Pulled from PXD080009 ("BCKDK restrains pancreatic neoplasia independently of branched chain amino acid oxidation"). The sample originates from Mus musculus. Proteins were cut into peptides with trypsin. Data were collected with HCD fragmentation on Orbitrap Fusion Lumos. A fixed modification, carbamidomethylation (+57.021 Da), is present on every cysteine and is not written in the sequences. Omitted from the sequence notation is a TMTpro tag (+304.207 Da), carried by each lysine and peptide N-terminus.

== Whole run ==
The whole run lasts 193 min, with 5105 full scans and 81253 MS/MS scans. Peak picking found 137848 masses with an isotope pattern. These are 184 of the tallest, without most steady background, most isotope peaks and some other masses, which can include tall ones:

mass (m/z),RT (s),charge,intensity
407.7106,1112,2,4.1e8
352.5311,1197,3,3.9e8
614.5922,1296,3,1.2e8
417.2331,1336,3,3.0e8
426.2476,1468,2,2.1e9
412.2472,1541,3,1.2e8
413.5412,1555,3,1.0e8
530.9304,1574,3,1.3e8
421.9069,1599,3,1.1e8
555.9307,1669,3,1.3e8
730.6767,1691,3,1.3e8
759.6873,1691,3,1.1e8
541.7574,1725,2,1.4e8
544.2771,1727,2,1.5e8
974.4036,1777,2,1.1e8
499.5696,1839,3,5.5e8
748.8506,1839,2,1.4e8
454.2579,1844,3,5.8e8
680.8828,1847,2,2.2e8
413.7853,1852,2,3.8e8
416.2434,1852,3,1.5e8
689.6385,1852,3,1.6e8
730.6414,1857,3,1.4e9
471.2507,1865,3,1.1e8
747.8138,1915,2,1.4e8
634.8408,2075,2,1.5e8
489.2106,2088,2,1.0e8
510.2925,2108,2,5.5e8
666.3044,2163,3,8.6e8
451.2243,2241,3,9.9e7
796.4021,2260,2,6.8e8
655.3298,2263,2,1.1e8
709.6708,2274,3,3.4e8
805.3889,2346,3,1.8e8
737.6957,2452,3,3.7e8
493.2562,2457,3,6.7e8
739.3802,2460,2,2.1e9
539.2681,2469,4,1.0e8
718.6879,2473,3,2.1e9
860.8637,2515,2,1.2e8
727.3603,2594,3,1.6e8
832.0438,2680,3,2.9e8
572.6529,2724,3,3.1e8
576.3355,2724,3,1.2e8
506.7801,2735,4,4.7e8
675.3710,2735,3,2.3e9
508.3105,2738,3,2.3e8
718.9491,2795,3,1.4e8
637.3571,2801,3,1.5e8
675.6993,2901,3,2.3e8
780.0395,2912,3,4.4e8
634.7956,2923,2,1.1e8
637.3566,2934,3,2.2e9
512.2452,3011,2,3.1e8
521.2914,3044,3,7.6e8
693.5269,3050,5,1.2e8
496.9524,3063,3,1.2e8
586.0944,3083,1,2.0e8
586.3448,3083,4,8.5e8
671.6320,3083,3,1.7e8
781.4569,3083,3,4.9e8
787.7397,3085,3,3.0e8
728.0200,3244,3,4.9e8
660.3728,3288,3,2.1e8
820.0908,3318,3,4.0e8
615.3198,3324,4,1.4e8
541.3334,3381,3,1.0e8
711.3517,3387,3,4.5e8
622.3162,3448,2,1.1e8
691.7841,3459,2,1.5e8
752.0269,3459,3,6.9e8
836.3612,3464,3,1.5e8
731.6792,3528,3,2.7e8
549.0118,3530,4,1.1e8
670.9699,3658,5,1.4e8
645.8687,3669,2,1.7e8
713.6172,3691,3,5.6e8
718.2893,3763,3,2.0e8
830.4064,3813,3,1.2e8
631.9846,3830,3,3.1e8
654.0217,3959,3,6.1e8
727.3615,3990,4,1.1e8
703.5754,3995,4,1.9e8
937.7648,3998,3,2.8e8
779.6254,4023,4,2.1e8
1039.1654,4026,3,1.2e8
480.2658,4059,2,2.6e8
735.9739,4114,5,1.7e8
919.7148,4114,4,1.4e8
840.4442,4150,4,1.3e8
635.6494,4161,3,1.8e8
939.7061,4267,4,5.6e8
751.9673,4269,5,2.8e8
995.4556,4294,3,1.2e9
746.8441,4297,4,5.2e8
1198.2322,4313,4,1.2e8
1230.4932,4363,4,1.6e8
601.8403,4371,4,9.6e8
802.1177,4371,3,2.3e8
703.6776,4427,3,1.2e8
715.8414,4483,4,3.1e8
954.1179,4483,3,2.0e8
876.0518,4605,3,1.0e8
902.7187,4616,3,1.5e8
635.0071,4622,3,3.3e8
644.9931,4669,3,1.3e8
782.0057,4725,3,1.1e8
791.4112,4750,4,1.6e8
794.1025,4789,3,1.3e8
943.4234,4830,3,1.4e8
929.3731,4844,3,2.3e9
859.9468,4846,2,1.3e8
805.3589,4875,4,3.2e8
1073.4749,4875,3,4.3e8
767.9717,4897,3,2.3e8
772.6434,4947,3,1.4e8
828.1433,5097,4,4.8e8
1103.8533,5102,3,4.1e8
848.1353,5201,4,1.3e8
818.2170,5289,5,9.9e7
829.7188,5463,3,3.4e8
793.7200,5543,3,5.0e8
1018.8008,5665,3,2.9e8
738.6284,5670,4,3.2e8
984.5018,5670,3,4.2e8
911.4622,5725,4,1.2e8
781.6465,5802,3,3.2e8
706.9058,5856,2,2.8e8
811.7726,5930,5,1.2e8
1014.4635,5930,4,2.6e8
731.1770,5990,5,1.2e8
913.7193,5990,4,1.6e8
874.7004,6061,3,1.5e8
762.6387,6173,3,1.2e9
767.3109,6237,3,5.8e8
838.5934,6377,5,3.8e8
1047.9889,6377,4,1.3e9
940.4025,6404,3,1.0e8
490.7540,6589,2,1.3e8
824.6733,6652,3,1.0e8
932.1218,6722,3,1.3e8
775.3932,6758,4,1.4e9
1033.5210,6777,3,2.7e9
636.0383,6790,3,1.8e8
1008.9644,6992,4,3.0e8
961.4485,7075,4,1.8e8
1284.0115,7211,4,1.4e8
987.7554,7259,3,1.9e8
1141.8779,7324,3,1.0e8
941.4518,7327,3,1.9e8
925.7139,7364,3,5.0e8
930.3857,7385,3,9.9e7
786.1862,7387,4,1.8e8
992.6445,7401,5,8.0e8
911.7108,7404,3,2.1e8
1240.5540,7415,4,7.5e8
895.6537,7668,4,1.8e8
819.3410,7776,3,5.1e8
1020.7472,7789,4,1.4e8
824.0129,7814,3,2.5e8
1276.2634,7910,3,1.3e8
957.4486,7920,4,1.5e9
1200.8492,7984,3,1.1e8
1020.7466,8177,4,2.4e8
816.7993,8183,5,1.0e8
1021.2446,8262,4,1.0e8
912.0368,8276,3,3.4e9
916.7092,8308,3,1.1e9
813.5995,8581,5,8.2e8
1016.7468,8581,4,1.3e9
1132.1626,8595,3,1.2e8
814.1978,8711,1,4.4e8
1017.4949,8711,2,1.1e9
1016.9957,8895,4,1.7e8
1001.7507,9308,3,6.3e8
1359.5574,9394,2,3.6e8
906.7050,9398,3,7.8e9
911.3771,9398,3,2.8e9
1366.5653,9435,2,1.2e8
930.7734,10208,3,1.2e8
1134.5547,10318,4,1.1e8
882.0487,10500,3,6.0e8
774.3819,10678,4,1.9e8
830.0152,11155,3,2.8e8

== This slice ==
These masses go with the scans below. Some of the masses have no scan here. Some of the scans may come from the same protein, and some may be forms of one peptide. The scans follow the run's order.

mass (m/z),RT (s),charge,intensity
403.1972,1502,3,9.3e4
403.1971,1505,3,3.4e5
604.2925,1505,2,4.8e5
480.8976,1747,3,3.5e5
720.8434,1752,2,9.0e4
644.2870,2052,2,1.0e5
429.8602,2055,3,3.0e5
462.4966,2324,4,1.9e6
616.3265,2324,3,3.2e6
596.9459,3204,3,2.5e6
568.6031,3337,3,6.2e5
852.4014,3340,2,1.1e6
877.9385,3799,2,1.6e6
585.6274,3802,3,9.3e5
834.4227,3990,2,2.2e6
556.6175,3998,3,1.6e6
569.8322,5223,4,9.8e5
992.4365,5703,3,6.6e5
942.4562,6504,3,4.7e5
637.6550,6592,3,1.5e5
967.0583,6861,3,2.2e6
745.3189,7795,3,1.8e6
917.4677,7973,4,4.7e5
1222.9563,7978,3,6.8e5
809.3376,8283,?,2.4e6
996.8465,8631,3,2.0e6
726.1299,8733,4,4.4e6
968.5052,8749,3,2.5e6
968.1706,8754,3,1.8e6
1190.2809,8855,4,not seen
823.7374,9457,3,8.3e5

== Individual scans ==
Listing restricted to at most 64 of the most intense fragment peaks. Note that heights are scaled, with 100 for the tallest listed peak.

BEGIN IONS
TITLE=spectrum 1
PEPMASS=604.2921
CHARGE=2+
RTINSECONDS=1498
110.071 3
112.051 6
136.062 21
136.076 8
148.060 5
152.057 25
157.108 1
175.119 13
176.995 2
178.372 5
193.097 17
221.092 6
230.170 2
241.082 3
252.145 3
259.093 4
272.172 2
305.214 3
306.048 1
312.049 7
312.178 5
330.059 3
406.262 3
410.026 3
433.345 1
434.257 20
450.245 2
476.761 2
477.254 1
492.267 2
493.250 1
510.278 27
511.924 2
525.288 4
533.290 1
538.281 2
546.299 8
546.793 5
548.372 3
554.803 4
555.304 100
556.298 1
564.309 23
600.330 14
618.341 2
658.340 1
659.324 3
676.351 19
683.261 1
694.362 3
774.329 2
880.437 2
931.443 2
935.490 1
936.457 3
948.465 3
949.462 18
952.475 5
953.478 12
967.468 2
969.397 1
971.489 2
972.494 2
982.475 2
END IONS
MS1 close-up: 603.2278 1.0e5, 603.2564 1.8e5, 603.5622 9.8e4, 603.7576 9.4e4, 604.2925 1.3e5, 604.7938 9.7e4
Peak labels: y1+ at 175.119, y2+ at 312.178, y4+ at 510.278, y6+ at 774.329, b1+ at 434.257, y1-H2O+ at 157.108, y4-H2O+ at 492.267, y4-NH3+ at 493.250, y6-H3PO4+ at 676.351, b3-H3PO4+ at 600.330, b6-H3PO4+ at 935.490, a1+ at 406.262, p-H3PO4++ at 555.304, imm. H at 110.071, tag ion at 305.214
Interpretation: EPS(+79.97)PTHR (high, 85%); or EPS(+79.97)TPHR (very low, 10%)

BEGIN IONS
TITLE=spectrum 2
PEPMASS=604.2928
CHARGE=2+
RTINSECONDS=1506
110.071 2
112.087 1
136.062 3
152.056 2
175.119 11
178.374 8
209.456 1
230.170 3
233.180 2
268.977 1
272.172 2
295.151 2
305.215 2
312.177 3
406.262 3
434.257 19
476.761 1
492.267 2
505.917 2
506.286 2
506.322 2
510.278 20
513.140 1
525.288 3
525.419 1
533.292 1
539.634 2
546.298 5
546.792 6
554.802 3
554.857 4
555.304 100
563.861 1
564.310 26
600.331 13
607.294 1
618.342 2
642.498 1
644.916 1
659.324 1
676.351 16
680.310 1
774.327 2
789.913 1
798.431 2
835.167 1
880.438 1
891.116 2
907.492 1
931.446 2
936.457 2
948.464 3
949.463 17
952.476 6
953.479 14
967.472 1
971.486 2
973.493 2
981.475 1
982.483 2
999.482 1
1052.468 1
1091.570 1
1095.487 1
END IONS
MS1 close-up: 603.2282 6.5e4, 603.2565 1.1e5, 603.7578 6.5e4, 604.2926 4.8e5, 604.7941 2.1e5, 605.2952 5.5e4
Same precursor as scan 1 and at about the same time. The peaks in common include that scan's b1+, y1+, y2+, y4+ and y6+.
Peak labels: y1+ at 175.119, y2+ at 312.177, y4+ at 510.278, y6+ at 774.327, b1+ at 434.257, y2-NH3+ at 295.151, y4-H2O+ at 492.267, y6-H3PO4+ at 676.351, b3-H3PO4+ at 600.331, b5-H3PO4+ at 798.431, a1+ at 406.262, p-H3PO4++ at 555.304, imm. H at 110.071, imm. R-NH3 at 112.087, tag ion at 305.215
Interpretation: EPS(+79.97)PTHR (moderate, 75%); or EPS(+79.97)TPHR (very low, 15%)

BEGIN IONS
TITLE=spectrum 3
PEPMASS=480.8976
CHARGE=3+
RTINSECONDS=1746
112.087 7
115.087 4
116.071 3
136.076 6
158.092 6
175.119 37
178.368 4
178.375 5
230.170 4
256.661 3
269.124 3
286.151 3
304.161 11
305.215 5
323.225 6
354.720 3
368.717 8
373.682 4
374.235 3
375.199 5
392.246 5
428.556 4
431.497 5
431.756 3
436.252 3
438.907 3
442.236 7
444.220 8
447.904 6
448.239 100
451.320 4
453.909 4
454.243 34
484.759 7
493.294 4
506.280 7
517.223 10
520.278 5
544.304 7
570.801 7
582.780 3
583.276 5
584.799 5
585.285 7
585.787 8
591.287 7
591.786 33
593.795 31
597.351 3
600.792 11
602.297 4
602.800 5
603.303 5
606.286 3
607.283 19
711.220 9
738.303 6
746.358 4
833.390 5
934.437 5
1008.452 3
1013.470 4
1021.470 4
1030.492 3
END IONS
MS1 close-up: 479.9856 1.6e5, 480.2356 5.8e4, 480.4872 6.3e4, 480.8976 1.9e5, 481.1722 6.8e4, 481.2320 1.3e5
Peak labels: y1+ at 175.119, y2+ at 304.161, y3+ at 375.199, b1+ at 392.246, b2+ at 493.294, b4++ at 368.717, y1-NH3+ at 158.092, y2-H2O+ at 286.151, y4-H3PO4+ at 444.220, y5-H3PO4+ at 607.283, b6-H3PO4++ at 484.759, b7-H3PO4++ at 520.278, b8-H3PO4++ at 584.799, p-H3PO4+++ at 448.239, imm. R-NH3 at 112.087, imm. Y at 136.076, tag ion at 305.215
Interpretation: STSRYS(+79.97)AER (very high, 99%)

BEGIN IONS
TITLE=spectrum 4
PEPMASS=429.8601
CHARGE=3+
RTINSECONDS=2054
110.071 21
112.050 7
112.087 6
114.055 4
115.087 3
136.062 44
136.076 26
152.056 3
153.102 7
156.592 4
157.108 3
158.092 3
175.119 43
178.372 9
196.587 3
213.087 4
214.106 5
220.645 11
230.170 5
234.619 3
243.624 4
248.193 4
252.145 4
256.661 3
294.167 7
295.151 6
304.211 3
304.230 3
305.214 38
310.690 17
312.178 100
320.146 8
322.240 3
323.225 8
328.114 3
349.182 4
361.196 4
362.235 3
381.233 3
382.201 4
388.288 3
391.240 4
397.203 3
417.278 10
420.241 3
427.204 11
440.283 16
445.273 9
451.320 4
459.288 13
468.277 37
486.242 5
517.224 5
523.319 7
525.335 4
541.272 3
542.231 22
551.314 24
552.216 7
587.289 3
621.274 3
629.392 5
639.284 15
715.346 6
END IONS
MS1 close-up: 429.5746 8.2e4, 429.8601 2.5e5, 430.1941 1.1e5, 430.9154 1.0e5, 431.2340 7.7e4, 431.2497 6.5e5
Peak labels: y1+ at 175.119, y2+ at 312.178, y2++ at 156.592, y3+ at 427.204, y3++ at 214.106, y4+ at 542.231, y5+ at 639.284, y5++ at 320.146, b1+ at 468.277, y1-H2O+ at 157.108, y1-NH3+ at 158.092, y2-H2O+ at 294.167, y2-NH3+ at 295.151, y5-H2O+ at 621.274, b2-H3PO4+ at 551.314, a1+ at 440.283, p-H3PO4+++ at 397.203, int. PD at 213.087, int. PDD at 328.114, imm. H at 110.071, imm. R-NH3 at 112.087, imm. Y at 136.076, tag ion at 305.214
Interpretation: YT(+79.97)PDDHR (very high, 99%)

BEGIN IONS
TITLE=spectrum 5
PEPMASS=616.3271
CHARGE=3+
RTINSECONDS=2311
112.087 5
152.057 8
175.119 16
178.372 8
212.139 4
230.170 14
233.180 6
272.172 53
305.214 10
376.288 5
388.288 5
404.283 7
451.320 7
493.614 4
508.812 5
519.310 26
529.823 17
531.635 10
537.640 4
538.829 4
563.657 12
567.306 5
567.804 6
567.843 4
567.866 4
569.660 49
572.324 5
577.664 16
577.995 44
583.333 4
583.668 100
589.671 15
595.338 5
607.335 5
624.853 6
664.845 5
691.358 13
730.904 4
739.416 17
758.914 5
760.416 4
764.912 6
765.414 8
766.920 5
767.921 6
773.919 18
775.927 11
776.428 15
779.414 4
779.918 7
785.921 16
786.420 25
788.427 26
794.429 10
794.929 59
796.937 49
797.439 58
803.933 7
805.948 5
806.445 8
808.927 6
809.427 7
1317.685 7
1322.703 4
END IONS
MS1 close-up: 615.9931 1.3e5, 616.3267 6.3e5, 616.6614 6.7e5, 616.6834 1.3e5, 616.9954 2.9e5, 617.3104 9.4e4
Peak labels: y1+ at 175.119, y2+ at 272.172, b1+ at 404.283, b2+ at 519.310, b4+ at 691.358, y6-H3PO4++ at 529.823, b8-H3PO4++ at 739.416, a1+ at 376.288, p-H3PO4+++ at 583.668, imm. R-NH3 at 112.087, tag ion at 305.214
Interpretation: VDGDREKS(+79.97)PR (very high, 99%)

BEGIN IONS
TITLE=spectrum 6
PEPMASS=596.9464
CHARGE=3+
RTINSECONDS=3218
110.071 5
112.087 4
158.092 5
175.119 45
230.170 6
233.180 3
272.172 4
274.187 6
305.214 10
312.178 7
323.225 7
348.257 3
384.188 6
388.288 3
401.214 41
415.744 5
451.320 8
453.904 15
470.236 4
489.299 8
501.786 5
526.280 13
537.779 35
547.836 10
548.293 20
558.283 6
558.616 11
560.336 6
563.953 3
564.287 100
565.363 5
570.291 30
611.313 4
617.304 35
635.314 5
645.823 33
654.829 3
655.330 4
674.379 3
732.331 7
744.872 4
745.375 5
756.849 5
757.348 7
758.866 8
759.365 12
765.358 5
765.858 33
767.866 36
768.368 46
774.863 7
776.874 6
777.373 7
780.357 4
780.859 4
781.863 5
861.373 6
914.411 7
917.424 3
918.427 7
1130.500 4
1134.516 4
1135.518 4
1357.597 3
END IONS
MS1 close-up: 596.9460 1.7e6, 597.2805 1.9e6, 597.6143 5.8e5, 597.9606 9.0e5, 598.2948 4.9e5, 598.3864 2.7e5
Peak labels: y1+ at 175.119, y3+ at 401.214, b2+ at 489.299, b3+ at 560.336, b4+ at 674.379, b5++ at 415.744, b7++ at 537.779, b8++ at 611.313, y1-NH3+ at 158.092, y3-NH3+ at 384.188, y4-H3PO4+ at 470.236, y5-H3PO4+ at 617.304, y6-H3PO4+ at 732.331, y7-H3PO4+ at 861.373, b9-H3PO4++ at 645.823, b11-H3PO4++ at 758.866, p-H3PO4+++ at 564.287, imm. R-NH3 at 112.087, tag ion at 305.214, b11-H3PO4++ isotope at 759.365
Interpretation: PSANREDFS(+79.97)PER (very high, 99%)

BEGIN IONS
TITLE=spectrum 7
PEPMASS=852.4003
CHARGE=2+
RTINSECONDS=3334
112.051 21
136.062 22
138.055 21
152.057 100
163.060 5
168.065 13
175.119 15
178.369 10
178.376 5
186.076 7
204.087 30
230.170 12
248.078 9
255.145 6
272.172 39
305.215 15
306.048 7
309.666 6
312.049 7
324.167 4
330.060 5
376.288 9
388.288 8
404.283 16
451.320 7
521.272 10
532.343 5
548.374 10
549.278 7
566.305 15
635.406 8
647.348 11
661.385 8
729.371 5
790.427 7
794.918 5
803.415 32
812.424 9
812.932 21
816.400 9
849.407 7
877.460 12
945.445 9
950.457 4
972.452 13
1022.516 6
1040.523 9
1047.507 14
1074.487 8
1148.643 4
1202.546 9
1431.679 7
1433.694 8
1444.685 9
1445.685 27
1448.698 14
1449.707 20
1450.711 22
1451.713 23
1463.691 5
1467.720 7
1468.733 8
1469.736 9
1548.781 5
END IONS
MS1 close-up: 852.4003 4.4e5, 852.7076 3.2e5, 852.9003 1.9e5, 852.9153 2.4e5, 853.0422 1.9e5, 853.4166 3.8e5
Peak labels: y1+ at 175.119, y2+ at 272.172, b1+ at 404.283, b2+ at 532.343, b3+ at 661.385, b4+ at 790.427, b5+ at 877.460, b6+ at 1040.523, y2-NH3+ at 255.145, y5-H3PO4+ at 566.305, y6-H3PO4+ at 729.371, y7-H3PO4+ at 816.400, y8-H3PO4+ at 945.445, y9-H3PO4+ at 1074.487, y10-H3PO4+ at 1202.546, b6-H2O+ at 1022.516, a1+ at 376.288, p-H3PO4++ at 803.415, tag ion at 305.215
Interpretation: VQEESYPQS(+79.97)PR (very high, 99%)

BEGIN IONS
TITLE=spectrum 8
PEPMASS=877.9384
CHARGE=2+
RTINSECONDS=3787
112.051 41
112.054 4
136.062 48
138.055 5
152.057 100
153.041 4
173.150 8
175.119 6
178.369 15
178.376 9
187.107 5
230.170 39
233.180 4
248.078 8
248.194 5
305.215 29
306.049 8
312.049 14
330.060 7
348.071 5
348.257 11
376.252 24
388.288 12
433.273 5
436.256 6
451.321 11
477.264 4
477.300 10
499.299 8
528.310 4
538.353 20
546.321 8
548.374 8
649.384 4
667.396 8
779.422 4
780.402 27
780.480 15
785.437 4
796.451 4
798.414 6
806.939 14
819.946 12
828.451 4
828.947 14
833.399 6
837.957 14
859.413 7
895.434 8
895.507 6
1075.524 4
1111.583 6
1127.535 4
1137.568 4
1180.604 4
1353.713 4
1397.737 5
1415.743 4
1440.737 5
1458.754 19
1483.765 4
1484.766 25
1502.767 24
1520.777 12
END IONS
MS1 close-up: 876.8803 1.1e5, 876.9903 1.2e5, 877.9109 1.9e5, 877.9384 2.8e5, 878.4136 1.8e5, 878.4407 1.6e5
Peak labels: y2+ at 538.353, y3+ at 667.396, y4+ at 780.480, y5+ at 895.507, y7+ at 1111.583, b1+ at 376.252, b2+ at 477.300, y3-H2O+ at 649.384, y8-H3PO4+ at 1180.604, b3-H3PO4+ at 546.321, a1+ at 348.257, p-H3PO4++ at 828.947, tag ion at 305.215
Interpretation: ATS(+79.97)SEDLEKS (high, 95%)

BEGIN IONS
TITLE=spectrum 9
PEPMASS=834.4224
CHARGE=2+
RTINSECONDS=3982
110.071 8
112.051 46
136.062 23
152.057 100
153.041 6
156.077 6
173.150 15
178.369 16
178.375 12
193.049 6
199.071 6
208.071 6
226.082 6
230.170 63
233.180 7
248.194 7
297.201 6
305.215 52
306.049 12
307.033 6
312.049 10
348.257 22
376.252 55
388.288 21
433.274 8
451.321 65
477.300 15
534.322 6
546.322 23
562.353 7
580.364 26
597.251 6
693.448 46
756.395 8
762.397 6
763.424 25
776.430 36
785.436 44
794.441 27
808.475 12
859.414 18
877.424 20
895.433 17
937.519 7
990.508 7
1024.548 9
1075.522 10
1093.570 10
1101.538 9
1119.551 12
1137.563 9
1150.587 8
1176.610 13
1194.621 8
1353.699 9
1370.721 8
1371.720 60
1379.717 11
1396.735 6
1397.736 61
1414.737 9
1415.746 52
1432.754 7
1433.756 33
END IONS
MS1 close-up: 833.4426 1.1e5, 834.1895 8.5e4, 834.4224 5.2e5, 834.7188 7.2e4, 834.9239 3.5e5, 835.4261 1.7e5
Relative to scan 8, this peptide measures about 87.03 Da lighter. Shared peaks include that scan's b1+ and b2+. Moved by the same mass: scan 8's y2+ to 451.321 (y1+ here), y3+ to 580.364 (y2+ here), y4+ to 693.448 (y3+ here), y5+ to 808.475 (y4+ here), y7+ to 1024.548 (y6+ here).
Peak labels: y1+ at 451.321, y2+ at 580.364, y3+ at 693.448, y4+ at 808.475, y5+ at 937.519, y6+ at 1024.548, b1+ at 376.252, b2+ at 477.300, y2-H2O+ at 562.353, y7-H3PO4+ at 1093.570, y8-H3PO4+ at 1194.621, b3-H3PO4+ at 546.322, b5-H3PO4+ at 762.397, b6-H3PO4+ at 877.424, b7-H3PO4+ at 990.508, b8-H3PO4+ at 1119.551, a1+ at 348.257, p-H3PO4++ at 785.436, tag ion at 305.215
Interpretation: ATS(+79.97)SEDLEK (high, 95%)

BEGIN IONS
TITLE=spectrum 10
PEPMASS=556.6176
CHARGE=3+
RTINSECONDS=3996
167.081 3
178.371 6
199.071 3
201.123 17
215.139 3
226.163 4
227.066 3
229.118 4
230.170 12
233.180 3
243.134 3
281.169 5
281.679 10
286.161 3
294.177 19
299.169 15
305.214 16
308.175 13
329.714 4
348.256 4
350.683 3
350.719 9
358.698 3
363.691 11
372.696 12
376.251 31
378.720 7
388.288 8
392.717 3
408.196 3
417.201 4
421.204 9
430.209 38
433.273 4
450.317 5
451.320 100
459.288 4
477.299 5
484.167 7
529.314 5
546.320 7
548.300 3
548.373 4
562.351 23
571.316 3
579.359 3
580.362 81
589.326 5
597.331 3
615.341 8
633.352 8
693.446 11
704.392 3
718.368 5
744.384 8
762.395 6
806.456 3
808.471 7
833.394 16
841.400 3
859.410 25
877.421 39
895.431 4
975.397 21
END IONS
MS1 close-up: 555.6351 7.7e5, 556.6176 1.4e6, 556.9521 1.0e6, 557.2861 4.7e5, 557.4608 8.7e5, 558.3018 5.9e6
Same neutral mass as scan 9, at another charge and at about the same time. The peaks in common include that scan's b1+, b2+, y1+, y2+, y3+ and y4+.
Peak labels: y1+ at 451.320, y1++ at 226.163, y2+ at 580.362, y3+ at 693.446, y4+ at 808.471, b1+ at 376.251, b2+ at 477.299, b6+ at 975.397, y2-H2O+ at 562.351, y2-H2O++ at 281.679, b2-H2O+ at 459.288, b3-H3PO4+ at 546.320, b4-H3PO4+ at 633.352, b5-H3PO4+ at 762.395, b6-H3PO4+ at 877.421, a1+ at 348.256, int. DL-CO at 201.123, int. LE-CO at 215.139, int. DL at 229.118, int. LE at 243.134, tag ion at 305.214
Interpretation: ATS(+79.97)SEDLEK (moderate, 70%); or ATSS(+79.97)EDLEK (very low, 30%)

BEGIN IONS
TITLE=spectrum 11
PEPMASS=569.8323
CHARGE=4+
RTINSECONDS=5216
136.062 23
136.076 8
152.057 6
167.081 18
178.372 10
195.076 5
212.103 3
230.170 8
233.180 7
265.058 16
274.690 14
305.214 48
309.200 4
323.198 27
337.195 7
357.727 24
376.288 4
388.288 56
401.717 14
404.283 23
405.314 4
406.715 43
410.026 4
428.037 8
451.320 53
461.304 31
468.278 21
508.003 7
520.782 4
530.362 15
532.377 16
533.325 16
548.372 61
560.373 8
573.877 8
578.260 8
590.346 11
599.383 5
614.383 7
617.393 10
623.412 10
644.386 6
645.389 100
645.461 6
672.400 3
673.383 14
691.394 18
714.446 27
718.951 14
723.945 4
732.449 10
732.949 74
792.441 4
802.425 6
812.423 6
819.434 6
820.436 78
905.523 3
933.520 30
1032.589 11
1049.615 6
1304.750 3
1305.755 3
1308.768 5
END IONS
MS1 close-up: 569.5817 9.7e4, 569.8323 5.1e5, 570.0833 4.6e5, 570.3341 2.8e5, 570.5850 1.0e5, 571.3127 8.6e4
Peak labels: y1+ at 451.320, y2+ at 548.372, y2++ at 274.690, y4+ at 812.423, y4++ at 406.715, y6++ at 672.400, b1+ at 404.283, b2+ at 533.325, b3+ at 590.346, b4+ at 691.394, b5+ at 820.436, b6+ at 933.520, b7+ at 1032.589, b8++ at 732.949, y2-H2O+ at 530.362, y3-H3PO4+ at 617.393, y3-H3PO4++ at 309.200, y4-H3PO4+ at 714.446, y4-H3PO4++ at 357.727, y5-H3PO4++ at 573.877, y6-H3PO4++ at 623.412, b4-H2O+ at 673.383, b5-H2O+ at 802.425, b8-H2O++ at 723.945, a1+ at 376.288, a5+ at 792.441, a6+ at 905.523, int. PS(+79.97) at 265.058, int. VK at 532.377, int. IVK at 645.461, tag ion at 305.214
Interpretation: VEGTEIVKPS(+79.97)PK (very high, 99%)

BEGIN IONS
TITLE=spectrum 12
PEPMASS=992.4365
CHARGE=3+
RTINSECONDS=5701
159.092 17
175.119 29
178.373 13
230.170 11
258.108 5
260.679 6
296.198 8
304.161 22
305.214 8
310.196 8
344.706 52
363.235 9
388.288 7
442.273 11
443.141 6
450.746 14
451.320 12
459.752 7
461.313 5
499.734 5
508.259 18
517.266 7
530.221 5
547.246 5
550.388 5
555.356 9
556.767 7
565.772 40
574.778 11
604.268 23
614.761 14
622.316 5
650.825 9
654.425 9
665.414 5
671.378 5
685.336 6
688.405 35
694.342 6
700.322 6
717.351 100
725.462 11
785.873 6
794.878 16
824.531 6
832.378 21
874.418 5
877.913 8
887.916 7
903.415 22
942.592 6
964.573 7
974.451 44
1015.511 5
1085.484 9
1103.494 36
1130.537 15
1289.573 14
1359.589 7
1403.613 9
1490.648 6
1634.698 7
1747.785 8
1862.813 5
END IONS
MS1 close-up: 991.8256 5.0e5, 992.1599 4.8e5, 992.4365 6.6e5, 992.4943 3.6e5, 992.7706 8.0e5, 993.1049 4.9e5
Peak labels: y1+ at 175.119, y2+ at 304.161, y4+ at 547.246, y5+ at 604.268, y6+ at 717.351, y7+ at 832.378, y8+ at 903.415, y9+ at 974.451, y10+ at 1103.494, y11+ at 1289.573, y12+ at 1403.613, y13+ at 1490.648, y15+ at 1634.698, y16+ at 1747.785, y17+ at 1862.813, b1+ at 461.313, b3++ at 310.196, b6++ at 499.734, b8++ at 614.761, y4-NH3+ at 530.221, y6-NH3+ at 700.322, y10-H2O+ at 1085.484, b4-H3PO4+ at 688.405, b4-H3PO4++ at 344.706, b6-H3PO4++ at 450.746, b7-H3PO4+ at 1015.511, b7-H3PO4++ at 508.259, b8-H3PO4+ at 1130.537, b8-H3PO4++ at 565.772, b9-H3PO4++ at 622.316, b10-H3PO4++ at 650.825, b11-H3PO4++ at 694.342, b13-H3PO4++ at 794.878, b14-H3PO4++ at 887.916, int. AAD at 258.108, int. PDDD at 443.141, imm. W at 159.092, tag ion at 305.214
Interpretation: RSAS(+79.97)PDDDLGSSNWEAADLGNEER (very high, 98%)

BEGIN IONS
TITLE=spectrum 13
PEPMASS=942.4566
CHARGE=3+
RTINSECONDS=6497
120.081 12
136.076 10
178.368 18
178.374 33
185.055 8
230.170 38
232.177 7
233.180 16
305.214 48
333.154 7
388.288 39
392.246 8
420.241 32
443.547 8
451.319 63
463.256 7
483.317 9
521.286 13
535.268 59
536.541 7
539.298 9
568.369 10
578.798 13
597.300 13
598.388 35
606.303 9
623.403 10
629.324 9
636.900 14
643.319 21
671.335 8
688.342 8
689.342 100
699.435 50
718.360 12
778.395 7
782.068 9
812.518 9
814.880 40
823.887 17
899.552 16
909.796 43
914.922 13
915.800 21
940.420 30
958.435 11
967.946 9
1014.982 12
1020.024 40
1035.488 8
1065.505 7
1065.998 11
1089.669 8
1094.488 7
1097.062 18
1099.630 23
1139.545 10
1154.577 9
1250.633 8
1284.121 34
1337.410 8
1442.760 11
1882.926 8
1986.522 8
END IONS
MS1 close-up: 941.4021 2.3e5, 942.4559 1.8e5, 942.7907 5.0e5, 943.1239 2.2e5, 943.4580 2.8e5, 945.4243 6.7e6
Peak labels: y1+ at 451.319, y2+ at 598.388, y3+ at 699.435, y4+ at 812.518, y5+ at 899.552, y7+ at 1099.630, y10+ at 1442.760, y15++ at 1020.024, b1+ at 420.241, b2+ at 535.268, b3+ at 606.303, b7+ at 1139.545, y17-H3PO4++ at 1097.062, y18-H3PO4++ at 1154.577, b4-H3PO4+ at 689.342, b7-H3PO4++ at 521.286, b8-H3PO4++ at 578.798, b9-H3PO4++ at 643.319, b12-H3PO4++ at 814.880, b14-H3PO4++ at 914.922, b15-H3PO4++ at 958.435, b16-H3PO4++ at 1014.982, b17-H3PO4++ at 1065.505, a1+ at 392.246, p-H3PO4+++ at 909.796, int. PVRDE at 597.300, imm. F at 120.081, tag ion at 305.214, b17-H3PO4++ isotope at 1065.998
Interpretation: DDAT(+79.97)PVRDEPMDAESITFK (very high, 99%)

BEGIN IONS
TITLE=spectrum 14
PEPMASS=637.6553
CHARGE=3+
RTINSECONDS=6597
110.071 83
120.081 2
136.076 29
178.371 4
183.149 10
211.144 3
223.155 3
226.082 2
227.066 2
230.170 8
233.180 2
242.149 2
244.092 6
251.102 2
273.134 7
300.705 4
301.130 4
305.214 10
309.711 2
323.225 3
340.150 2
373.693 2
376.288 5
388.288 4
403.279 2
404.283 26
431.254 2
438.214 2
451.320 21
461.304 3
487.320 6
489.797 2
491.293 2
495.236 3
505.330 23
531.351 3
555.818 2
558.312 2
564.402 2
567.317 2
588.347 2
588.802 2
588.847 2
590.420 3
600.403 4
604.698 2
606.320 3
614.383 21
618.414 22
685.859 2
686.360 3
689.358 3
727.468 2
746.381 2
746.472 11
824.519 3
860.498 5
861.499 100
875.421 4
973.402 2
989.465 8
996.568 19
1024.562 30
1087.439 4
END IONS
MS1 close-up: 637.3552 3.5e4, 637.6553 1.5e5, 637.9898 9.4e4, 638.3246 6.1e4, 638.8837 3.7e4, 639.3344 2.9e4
Peak labels: y1+ at 451.320, y2+ at 614.383, y3+ at 727.468, y4+ at 824.519, b1+ at 491.293, b2+ at 606.320, b5+ at 973.402, b6+ at 1087.439, b3-H3PO4+ at 689.358, b4-H3PO4+ at 746.381, b5-H3PO4+ at 875.421, b6-H3PO4+ at 989.465, imm. Y at 136.076, tag ion at 305.214
Interpretation: WDT(+79.97)GENPIYK (very high, 99%)

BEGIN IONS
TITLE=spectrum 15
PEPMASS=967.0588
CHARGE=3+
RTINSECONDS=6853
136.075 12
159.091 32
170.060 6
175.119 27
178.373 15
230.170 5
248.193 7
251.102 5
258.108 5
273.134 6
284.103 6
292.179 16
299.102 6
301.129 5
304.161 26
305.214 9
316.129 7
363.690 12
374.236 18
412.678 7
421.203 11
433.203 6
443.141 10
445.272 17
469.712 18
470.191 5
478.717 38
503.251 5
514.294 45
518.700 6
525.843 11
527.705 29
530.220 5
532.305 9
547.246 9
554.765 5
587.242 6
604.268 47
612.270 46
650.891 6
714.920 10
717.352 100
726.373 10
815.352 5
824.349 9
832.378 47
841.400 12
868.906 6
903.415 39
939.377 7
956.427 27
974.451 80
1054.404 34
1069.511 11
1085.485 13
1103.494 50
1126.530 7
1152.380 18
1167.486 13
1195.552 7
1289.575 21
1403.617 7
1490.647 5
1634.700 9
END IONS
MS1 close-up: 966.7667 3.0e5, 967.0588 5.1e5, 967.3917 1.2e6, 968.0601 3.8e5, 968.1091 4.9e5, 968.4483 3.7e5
Against scan 12, the neutral mass is about 76.13 Da lighter. Shared peaks include that scan's y7+, y8+, y9+, y10+, y11+, y12+, y13+ and y15+.
Peak labels: y1+ at 175.119, y2+ at 304.161, y3+ at 433.203, y4+ at 547.246, y5+ at 604.268, y6+ at 717.352, y7+ at 832.378, y8+ at 903.415, y9+ at 974.451, y10+ at 1103.494, y11+ at 1289.575, y12+ at 1403.617, y13+ at 1490.647, y15+ at 1634.700, b7+ at 1152.380, y4-NH3+ at 530.220, y5-NH3+ at 587.242, y7-NH3+ at 815.352, y10-H2O+ at 1085.485, b2-H3PO4+ at 445.272, b3-H3PO4+ at 612.270, b5-H3PO4+ at 824.349, b6-H3PO4+ at 939.377, b7-H3PO4+ at 1054.404, b8-H3PO4+ at 1167.486, int. AAD at 258.108, int. NW-CO at 273.134, int. NW at 301.129, int. WE at 316.129, int. PDDD at 443.141, imm. W at 159.091, tag ion at 305.214
Interpretation: S(+79.97)AS(+79.97)PDDDLGSSNWEAADLGNEER (very high, 99%)

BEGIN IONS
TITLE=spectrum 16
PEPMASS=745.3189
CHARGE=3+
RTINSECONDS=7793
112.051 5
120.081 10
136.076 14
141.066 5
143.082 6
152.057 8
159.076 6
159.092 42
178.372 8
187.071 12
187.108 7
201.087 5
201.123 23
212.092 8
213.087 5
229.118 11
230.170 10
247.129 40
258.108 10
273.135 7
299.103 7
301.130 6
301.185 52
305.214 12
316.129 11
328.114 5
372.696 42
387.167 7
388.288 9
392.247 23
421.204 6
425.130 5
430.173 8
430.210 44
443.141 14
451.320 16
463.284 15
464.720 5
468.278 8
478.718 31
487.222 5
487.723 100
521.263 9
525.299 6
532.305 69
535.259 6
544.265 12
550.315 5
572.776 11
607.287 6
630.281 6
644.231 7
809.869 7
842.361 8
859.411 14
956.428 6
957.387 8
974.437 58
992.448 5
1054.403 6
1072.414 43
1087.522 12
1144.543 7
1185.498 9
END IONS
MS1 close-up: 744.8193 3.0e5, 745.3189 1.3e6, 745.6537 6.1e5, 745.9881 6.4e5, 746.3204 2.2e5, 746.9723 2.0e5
Peak labels: y2+ at 247.129, b1+ at 392.247, b2+ at 463.284, b3+ at 630.281, b5+ at 842.361, b6+ at 957.387, b7+ at 1072.414, b8+ at 1185.498, y2-H2O+ at 229.118, b3-H3PO4+ at 532.305, b6-H3PO4+ at 859.411, b7-H3PO4+ at 974.437, b7-H2O+ at 1054.403, b8-H3PO4+ at 1087.522, b9-H3PO4+ at 1144.543, int. AAD at 258.108, int. PDD at 328.114, int. WEA at 387.167, int. NWE at 430.173, int. PDDD at 443.141, imm. W at 159.092, tag ion at 305.214
Interpretation: SAS(+79.97)PDDDLGSSNWEAADL (very high, 99%)

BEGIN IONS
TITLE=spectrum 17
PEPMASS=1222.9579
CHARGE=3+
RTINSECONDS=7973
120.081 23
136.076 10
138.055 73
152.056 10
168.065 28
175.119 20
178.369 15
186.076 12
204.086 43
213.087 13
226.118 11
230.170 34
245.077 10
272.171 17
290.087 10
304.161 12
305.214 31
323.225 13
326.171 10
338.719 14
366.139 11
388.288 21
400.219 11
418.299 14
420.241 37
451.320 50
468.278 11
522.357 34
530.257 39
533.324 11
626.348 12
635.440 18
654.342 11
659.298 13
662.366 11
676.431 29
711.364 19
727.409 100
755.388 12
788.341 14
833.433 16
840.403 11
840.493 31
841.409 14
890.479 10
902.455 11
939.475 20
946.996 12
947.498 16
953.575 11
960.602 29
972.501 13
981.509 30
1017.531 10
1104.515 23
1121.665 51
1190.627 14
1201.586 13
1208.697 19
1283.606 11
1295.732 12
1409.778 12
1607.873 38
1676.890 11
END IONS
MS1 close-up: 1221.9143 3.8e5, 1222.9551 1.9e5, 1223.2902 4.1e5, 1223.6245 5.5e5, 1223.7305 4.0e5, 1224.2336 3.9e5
Peak labels: y1+ at 175.119, y2+ at 272.171, y7+ at 727.409, y8+ at 840.493, y9+ at 953.575, y11+ at 1121.665, y12+ at 1208.697, y13+ at 1295.732, y14+ at 1409.778, y16+ at 1607.873, b1+ at 420.241, b3+ at 654.342, b4+ at 755.388, b5+ at 902.455, b7+ at 1104.515, b9++ at 833.433, b11++ at 946.996, y17-H3PO4+ at 1676.890, b12-H3PO4++ at 981.509, a3+ at 626.348, imm. F at 120.081, tag ion at 305.214, b11++ isotope at 947.498
Interpretation: DSFTFSDEKLNS(+79.97)PTNSSPALLPSAVTPR (very high, 99%)

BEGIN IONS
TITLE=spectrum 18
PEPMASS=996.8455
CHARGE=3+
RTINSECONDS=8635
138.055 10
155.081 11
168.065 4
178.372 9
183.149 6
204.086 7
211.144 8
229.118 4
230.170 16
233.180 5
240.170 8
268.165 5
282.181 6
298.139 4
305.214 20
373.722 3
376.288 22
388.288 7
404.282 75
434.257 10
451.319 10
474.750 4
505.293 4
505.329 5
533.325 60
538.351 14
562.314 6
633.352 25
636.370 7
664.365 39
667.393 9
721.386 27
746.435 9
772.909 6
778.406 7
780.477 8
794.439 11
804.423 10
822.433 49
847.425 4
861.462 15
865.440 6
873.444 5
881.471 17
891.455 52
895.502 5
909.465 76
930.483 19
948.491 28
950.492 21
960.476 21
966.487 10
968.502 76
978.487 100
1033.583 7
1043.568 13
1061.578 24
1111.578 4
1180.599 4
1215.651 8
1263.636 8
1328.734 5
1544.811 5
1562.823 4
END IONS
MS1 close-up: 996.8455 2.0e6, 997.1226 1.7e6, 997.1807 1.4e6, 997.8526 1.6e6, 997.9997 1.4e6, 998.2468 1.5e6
Against scan 8, the neutral mass is about 1233.65 Da heavier. Recurring here: that scan's y2+, y3+, y4+, y5+ and y7+.
Peak labels: y2+ at 538.351, y3+ at 667.393, y4+ at 780.477, y5+ at 895.502, y7+ at 1111.578, b1+ at 434.257, b2+ at 505.293, b3+ at 562.314, b4+ at 633.352, b5+ at 746.435, b6+ at 861.462, b7+ at 948.491, b8+ at 1061.578, b10+ at 1215.651, b11+ at 1328.734, y8-H3PO4+ at 1180.599, y12-H3PO4+ at 1562.823, b7-H2O+ at 930.483, b8-H2O+ at 1043.568, a8+ at 1033.583, tag ion at 305.214
Interpretation: EAGALDSLPGIPLATS(+79.97)SEDLEKS (moderate, 70%); or EAGALDSLPGIPLAT(+79.97)SSEDLEKS (very low, 25%)

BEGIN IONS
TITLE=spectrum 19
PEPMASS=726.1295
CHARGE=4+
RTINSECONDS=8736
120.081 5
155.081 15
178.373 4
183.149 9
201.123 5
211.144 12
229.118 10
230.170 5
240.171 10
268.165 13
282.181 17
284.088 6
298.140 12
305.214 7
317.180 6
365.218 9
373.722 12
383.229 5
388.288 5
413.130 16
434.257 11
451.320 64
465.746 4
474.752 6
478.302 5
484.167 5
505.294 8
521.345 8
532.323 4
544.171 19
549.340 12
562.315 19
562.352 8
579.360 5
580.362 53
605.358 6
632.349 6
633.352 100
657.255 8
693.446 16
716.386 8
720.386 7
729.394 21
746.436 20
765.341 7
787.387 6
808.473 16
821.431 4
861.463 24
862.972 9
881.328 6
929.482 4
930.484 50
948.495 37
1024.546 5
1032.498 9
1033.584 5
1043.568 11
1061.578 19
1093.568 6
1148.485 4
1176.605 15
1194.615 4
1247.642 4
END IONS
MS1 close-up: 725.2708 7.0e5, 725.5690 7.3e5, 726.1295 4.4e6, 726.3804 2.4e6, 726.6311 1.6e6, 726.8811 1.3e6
Relative to scan 9, this peptide measures about 1233.66 Da heavier. The peaks in common include scan 9's y1+, y2+, y3+, y4+ and y6+.
Peak labels: y1+ at 451.320, y2+ at 580.362, y3+ at 693.446, y4+ at 808.473, y6+ at 1024.546, y11++ at 787.387, b1+ at 434.257, b2+ at 505.294, b3+ at 562.315, b4+ at 633.352, b5+ at 746.436, b6+ at 861.463, b7+ at 948.495, b8+ at 1061.578, y2-H2O+ at 562.352, y7-H3PO4+ at 1093.568, y8-H3PO4+ at 1194.615, b7-H2O+ at 930.484, b8-H2O+ at 1043.568, a4+ at 605.358, a8+ at 1033.584, int. PG at 155.081, int. LP-CO at 183.149, int. SL at 201.123, int. LP at 211.144, int. LD at 229.118, int. LPG at 268.165, int. PLA at 282.181, int. PGIP at 365.218, int. PLAT at 383.229, int. PGIPL at 478.302, int. PGIPLA at 549.340, tag ion at 305.214
Interpretation: EAGALDSLPGIPLATS(+79.97)SEDLEK (moderate, 80%); or EAGALDSLPGIPLAT(+79.97)SSEDLEK (very low, 10%); or EAGALDSLPGIPLATSS(+79.97)EDLEK (very low, 10%)

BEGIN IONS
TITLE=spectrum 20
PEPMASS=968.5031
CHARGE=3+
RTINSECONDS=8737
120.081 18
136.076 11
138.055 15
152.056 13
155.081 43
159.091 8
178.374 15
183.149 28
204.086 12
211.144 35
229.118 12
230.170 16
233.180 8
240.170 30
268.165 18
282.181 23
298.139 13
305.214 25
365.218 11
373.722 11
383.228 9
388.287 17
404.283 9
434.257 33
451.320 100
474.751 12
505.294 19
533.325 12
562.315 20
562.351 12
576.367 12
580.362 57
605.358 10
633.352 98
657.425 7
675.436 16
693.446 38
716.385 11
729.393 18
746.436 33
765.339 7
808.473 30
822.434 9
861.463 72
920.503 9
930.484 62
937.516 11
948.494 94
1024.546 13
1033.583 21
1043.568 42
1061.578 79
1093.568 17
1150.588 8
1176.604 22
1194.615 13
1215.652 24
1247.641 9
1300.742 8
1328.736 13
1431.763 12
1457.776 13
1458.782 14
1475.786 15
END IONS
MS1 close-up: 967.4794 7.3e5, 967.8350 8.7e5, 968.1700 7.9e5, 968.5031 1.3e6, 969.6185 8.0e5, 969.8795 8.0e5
Peak labels: y1+ at 451.320, y2+ at 580.362, y3+ at 693.446, y4+ at 808.473, y5+ at 937.516, y6+ at 1024.546, b1+ at 434.257, b2+ at 505.294, b3+ at 562.315, b4+ at 633.352, b5+ at 746.436, b6+ at 861.463, b7+ at 948.494, b8+ at 1061.578, b10+ at 1215.652, b11+ at 1328.736, y2-H2O+ at 562.351, y3-H2O+ at 675.436, y7-H3PO4+ at 1093.568, y8-H3PO4+ at 1194.615, y11-H3PO4+ at 1475.786, b7-H2O+ at 930.484, b8-H2O+ at 1043.568, a4+ at 605.358, a7+ at 920.503, a8+ at 1033.583, a11+ at 1300.742, int. PG at 155.081, int. LP-CO at 183.149, int. LP at 211.144, int. LD at 229.118, int. LPG at 268.165, int. PLA at 282.181, int. PGIP at 365.218, int. PLAT at 383.228, tag ion at 305.214
Interpretation: EAGALDSLPGIPLATS(+79.97)SEDLEK at M+2 (high, 90%); or EAGALDSLPGIPLAT(+79.97)SSEDLEK at M+2 (very low, 5%)

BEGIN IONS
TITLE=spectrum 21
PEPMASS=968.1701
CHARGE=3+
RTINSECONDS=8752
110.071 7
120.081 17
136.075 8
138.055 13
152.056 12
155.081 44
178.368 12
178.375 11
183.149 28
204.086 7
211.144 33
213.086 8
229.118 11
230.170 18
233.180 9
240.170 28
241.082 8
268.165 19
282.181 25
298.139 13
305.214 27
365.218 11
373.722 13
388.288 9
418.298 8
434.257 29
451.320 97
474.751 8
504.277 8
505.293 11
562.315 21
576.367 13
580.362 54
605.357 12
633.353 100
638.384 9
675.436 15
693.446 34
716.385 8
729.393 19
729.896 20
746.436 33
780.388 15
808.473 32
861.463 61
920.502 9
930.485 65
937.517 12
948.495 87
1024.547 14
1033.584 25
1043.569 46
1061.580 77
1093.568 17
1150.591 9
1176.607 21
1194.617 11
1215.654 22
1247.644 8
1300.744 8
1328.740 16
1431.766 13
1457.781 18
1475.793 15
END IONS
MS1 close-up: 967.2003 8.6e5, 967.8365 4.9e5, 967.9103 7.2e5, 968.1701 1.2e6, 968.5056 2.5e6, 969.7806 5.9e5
Peak labels: y1+ at 451.320, y2+ at 580.362, y3+ at 693.446, y4+ at 808.473, y5+ at 937.517, y6+ at 1024.547, b1+ at 434.257, b2+ at 505.293, b3+ at 562.315, b4+ at 633.353, b5+ at 746.436, b6+ at 861.463, b7+ at 948.495, b8+ at 1061.580, b10+ at 1215.654, b11+ at 1328.740, y3-H2O+ at 675.436, y7-H3PO4+ at 1093.568, y8-H3PO4+ at 1194.617, y11-H3PO4+ at 1475.793, b7-H2O+ at 930.485, b8-H2O+ at 1043.569, a4+ at 605.357, a7+ at 920.502, a8+ at 1033.584, a11+ at 1300.744, int. PG at 155.081, int. LP-CO at 183.149, int. LP at 211.144, int. LD at 229.118, int. LPG at 268.165, int. PLA at 282.181, int. PGIP at 365.218, tag ion at 305.214
Interpretation: EAGALDSLPGIPLATS(+79.97)SEDLEK at M+1 (high, 90%); or EAGALDSLPGIPLAT(+79.97)SSEDLEK at M+1 (very low, 5%)

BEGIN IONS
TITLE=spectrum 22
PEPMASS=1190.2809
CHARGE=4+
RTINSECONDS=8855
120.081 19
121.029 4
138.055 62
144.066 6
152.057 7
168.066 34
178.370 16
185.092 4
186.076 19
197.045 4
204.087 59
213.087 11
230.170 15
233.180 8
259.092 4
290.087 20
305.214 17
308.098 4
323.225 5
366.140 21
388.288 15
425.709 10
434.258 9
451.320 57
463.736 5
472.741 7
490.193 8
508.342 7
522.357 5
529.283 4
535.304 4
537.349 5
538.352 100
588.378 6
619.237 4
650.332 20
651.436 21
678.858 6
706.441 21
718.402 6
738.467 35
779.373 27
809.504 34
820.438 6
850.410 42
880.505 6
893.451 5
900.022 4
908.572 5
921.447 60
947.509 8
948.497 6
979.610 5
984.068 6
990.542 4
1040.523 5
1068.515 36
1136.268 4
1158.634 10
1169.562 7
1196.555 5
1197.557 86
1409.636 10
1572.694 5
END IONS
Peak labels: y1+ at 451.320, y2+ at 538.352, y3+ at 651.436, y4+ at 738.467, y5+ at 809.504, y6+ at 908.572, y7+ at 979.610, y11++ at 900.022, b1+ at 434.258, b2+ at 535.304, b3+ at 650.332, b4+ at 779.373, b5+ at 850.410, b6+ at 921.447, b7+ at 1068.515, b8+ at 1197.557, b10+ at 1409.636, b11+ at 1572.694, y13-H3PO4++ at 984.068, a6+ at 893.451, a7+ at 1040.523, a8+ at 1169.562, int. PD-CO at 185.092, int. PD at 213.087, int. EE at 259.092, int. VS(+79.97)V at 366.140, int. PDYN at 490.193, int. PDYNE at 619.237, int. KEEE at 820.438, imm. F at 120.081, tag ion at 305.214
Interpretation: ETDEAAFEPDYNESDS(+79.97)ES(+79.97)NVS(+79.97)VKEEEAVASISK (very low, 30%); or ETDEAAFEPDYNES(+79.97)DSES(+79.97)NVS(+79.97)VKEEEAVASISK (very low, 25%); or ETDEAAFEPDYNES(+79.97)DS(+79.97)ESNVS(+79.97)VKEEEAVASISK (very low, 25%)

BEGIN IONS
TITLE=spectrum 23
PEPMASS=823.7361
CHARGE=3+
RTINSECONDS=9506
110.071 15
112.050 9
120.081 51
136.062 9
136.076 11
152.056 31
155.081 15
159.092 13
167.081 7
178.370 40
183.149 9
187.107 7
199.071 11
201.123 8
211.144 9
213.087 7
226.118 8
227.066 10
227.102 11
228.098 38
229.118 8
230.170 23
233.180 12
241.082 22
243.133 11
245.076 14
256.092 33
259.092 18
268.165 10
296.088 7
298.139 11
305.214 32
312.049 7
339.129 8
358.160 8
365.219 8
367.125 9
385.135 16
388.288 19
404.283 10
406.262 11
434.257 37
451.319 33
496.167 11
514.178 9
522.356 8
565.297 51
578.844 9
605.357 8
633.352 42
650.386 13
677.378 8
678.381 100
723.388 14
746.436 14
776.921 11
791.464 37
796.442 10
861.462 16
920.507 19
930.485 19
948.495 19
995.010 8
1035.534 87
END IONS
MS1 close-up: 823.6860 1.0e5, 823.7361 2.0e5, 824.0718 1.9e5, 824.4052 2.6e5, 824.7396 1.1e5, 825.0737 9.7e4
Peak labels: b1+ at 434.257, b4+ at 633.352, b5+ at 746.436, b6+ at 861.462, b7+ at 948.495, y2-H2O+ at 243.133, y3-H2O+ at 358.160, b7-H2O+ at 930.485, a1+ at 406.262, a4+ at 605.357, tag ion at 305.214
Interpretation: EAGALDSLPGIPLATS(+79.97)SEDLE (very low, 35%); or EAGALDSLPGIPLATSS(+79.97)EDLE (very low, 25%); or EAGALDSLPGIPLAT(+79.97)SSEDLE (very low, 15%)

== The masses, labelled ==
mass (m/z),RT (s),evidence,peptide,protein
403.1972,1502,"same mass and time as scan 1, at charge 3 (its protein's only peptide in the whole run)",EPS(+79.97)PTHR,Shank3 (rests on one peptide)
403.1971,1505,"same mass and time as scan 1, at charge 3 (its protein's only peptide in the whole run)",EPS(+79.97)PTHR,Shank3 (rests on one peptide)
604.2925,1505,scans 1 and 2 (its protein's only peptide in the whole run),EPS(+79.97)PTHR,Shank3 (rests on one peptide)
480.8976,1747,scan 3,STSRYS(+79.97)AER,Bclaf3
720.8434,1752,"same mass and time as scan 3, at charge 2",STSRYS(+79.97)AER,Bclaf3
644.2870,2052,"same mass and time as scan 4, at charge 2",YT(+79.97)PDDHR,Bclaf3
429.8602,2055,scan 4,YT(+79.97)PDDHR,Bclaf3
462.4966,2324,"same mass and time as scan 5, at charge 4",VDGDREKS(+79.97)PR,Rbbp6
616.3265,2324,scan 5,VDGDREKS(+79.97)PR,Rbbp6
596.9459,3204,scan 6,PSANREDFS(+79.97)PER,Rbbp6
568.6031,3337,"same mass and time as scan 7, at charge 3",VQEESYPQS(+79.97)PR,Bclaf3
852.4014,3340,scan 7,VQEESYPQS(+79.97)PR,Bclaf3
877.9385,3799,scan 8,ATS(+79.97)SEDLEKS,Gal
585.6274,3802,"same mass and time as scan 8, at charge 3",ATS(+79.97)SEDLEKS,Gal
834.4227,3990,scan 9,ATS(+79.97)SEDLEK,Gal
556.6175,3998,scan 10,ATS(+79.97)SEDLEK (site uncertain),Gal
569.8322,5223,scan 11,VEGTEIVKPS(+79.97)PK,Rbbp6
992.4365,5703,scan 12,RSAS(+79.97)PDDDLGSSNWEAADLGNEER,Smap
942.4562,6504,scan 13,DDAT(+79.97)PVRDEPMDAESITFK,Rbbp6
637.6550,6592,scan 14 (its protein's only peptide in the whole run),WDT(+79.97)GENPIYK,Itgb1 (rests on one peptide)
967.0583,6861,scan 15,S(+79.97)AS(+79.97)PDDDLGSSNWEAADLGNEER,Smap
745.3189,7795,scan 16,SAS(+79.97)PDDDLGSSNWEAADL,Smap
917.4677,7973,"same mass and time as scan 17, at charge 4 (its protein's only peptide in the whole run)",DSFTFSDEKLNS(+79.97)PTNSSPALLPSAVTPR,Rgcc (rests on one peptide)
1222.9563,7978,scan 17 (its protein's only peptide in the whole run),DSFTFSDEKLNS(+79.97)PTNSSPALLPSAVTPR,Rgcc (rests on one peptide)
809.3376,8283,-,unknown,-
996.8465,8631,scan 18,EAGALDSLPGIPLATS(+79.97)SEDLEKS (site uncertain),Gal
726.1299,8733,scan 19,EAGALDSLPGIPLATS(+79.97)SEDLEK (site uncertain),Gal
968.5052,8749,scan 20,EAGALDSLPGIPLATS(+79.97)SEDLEK at M+2 (site uncertain),Gal
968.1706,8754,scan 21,EAGALDSLPGIPLATS(+79.97)SEDLEK at M+1 (site uncertain),Gal
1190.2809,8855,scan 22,ETDEAAFEPDYNESDS(+79.97)ES(+79.97)NVS(+79.97)VKEEEAVASISK (site uncertain),Rbbp6
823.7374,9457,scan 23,EAGALDSLPGIPLATS(+79.97)SEDLE (only a guess),"Gal, if the peptide is right"

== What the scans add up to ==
- Scans 3, 4 and 7: 3 peptides of BCLAF1 and THRAP3 family member 3 (Bclaf3, A2AG58). These scans cover residues 138-144, 197-207 and 440-448 of its 752 residues.
- Scans 5, 6, 11, 13 and 22: 5 peptides of E3 ubiquitin-protein ligase RBBP6 (Rbbp6, P97868). These scans cover residues 854-865, 982-1000, 1046-1055, 1170-1181 and 1631-1663 of its 1790 residues.
- Scans 8, 9, 10, 18, 19, 20 and 21: 4 peptides of Galanin peptides (Gal, P47212). These scans cover residues 102-124 of its 124 residues. Scan 23 may belong here too.
- Scans 12, 15 and 16: 3 peptides of Small acidic protein (Smap, Q9R0P4). These scans cover residues 14-37 of its 181 residues.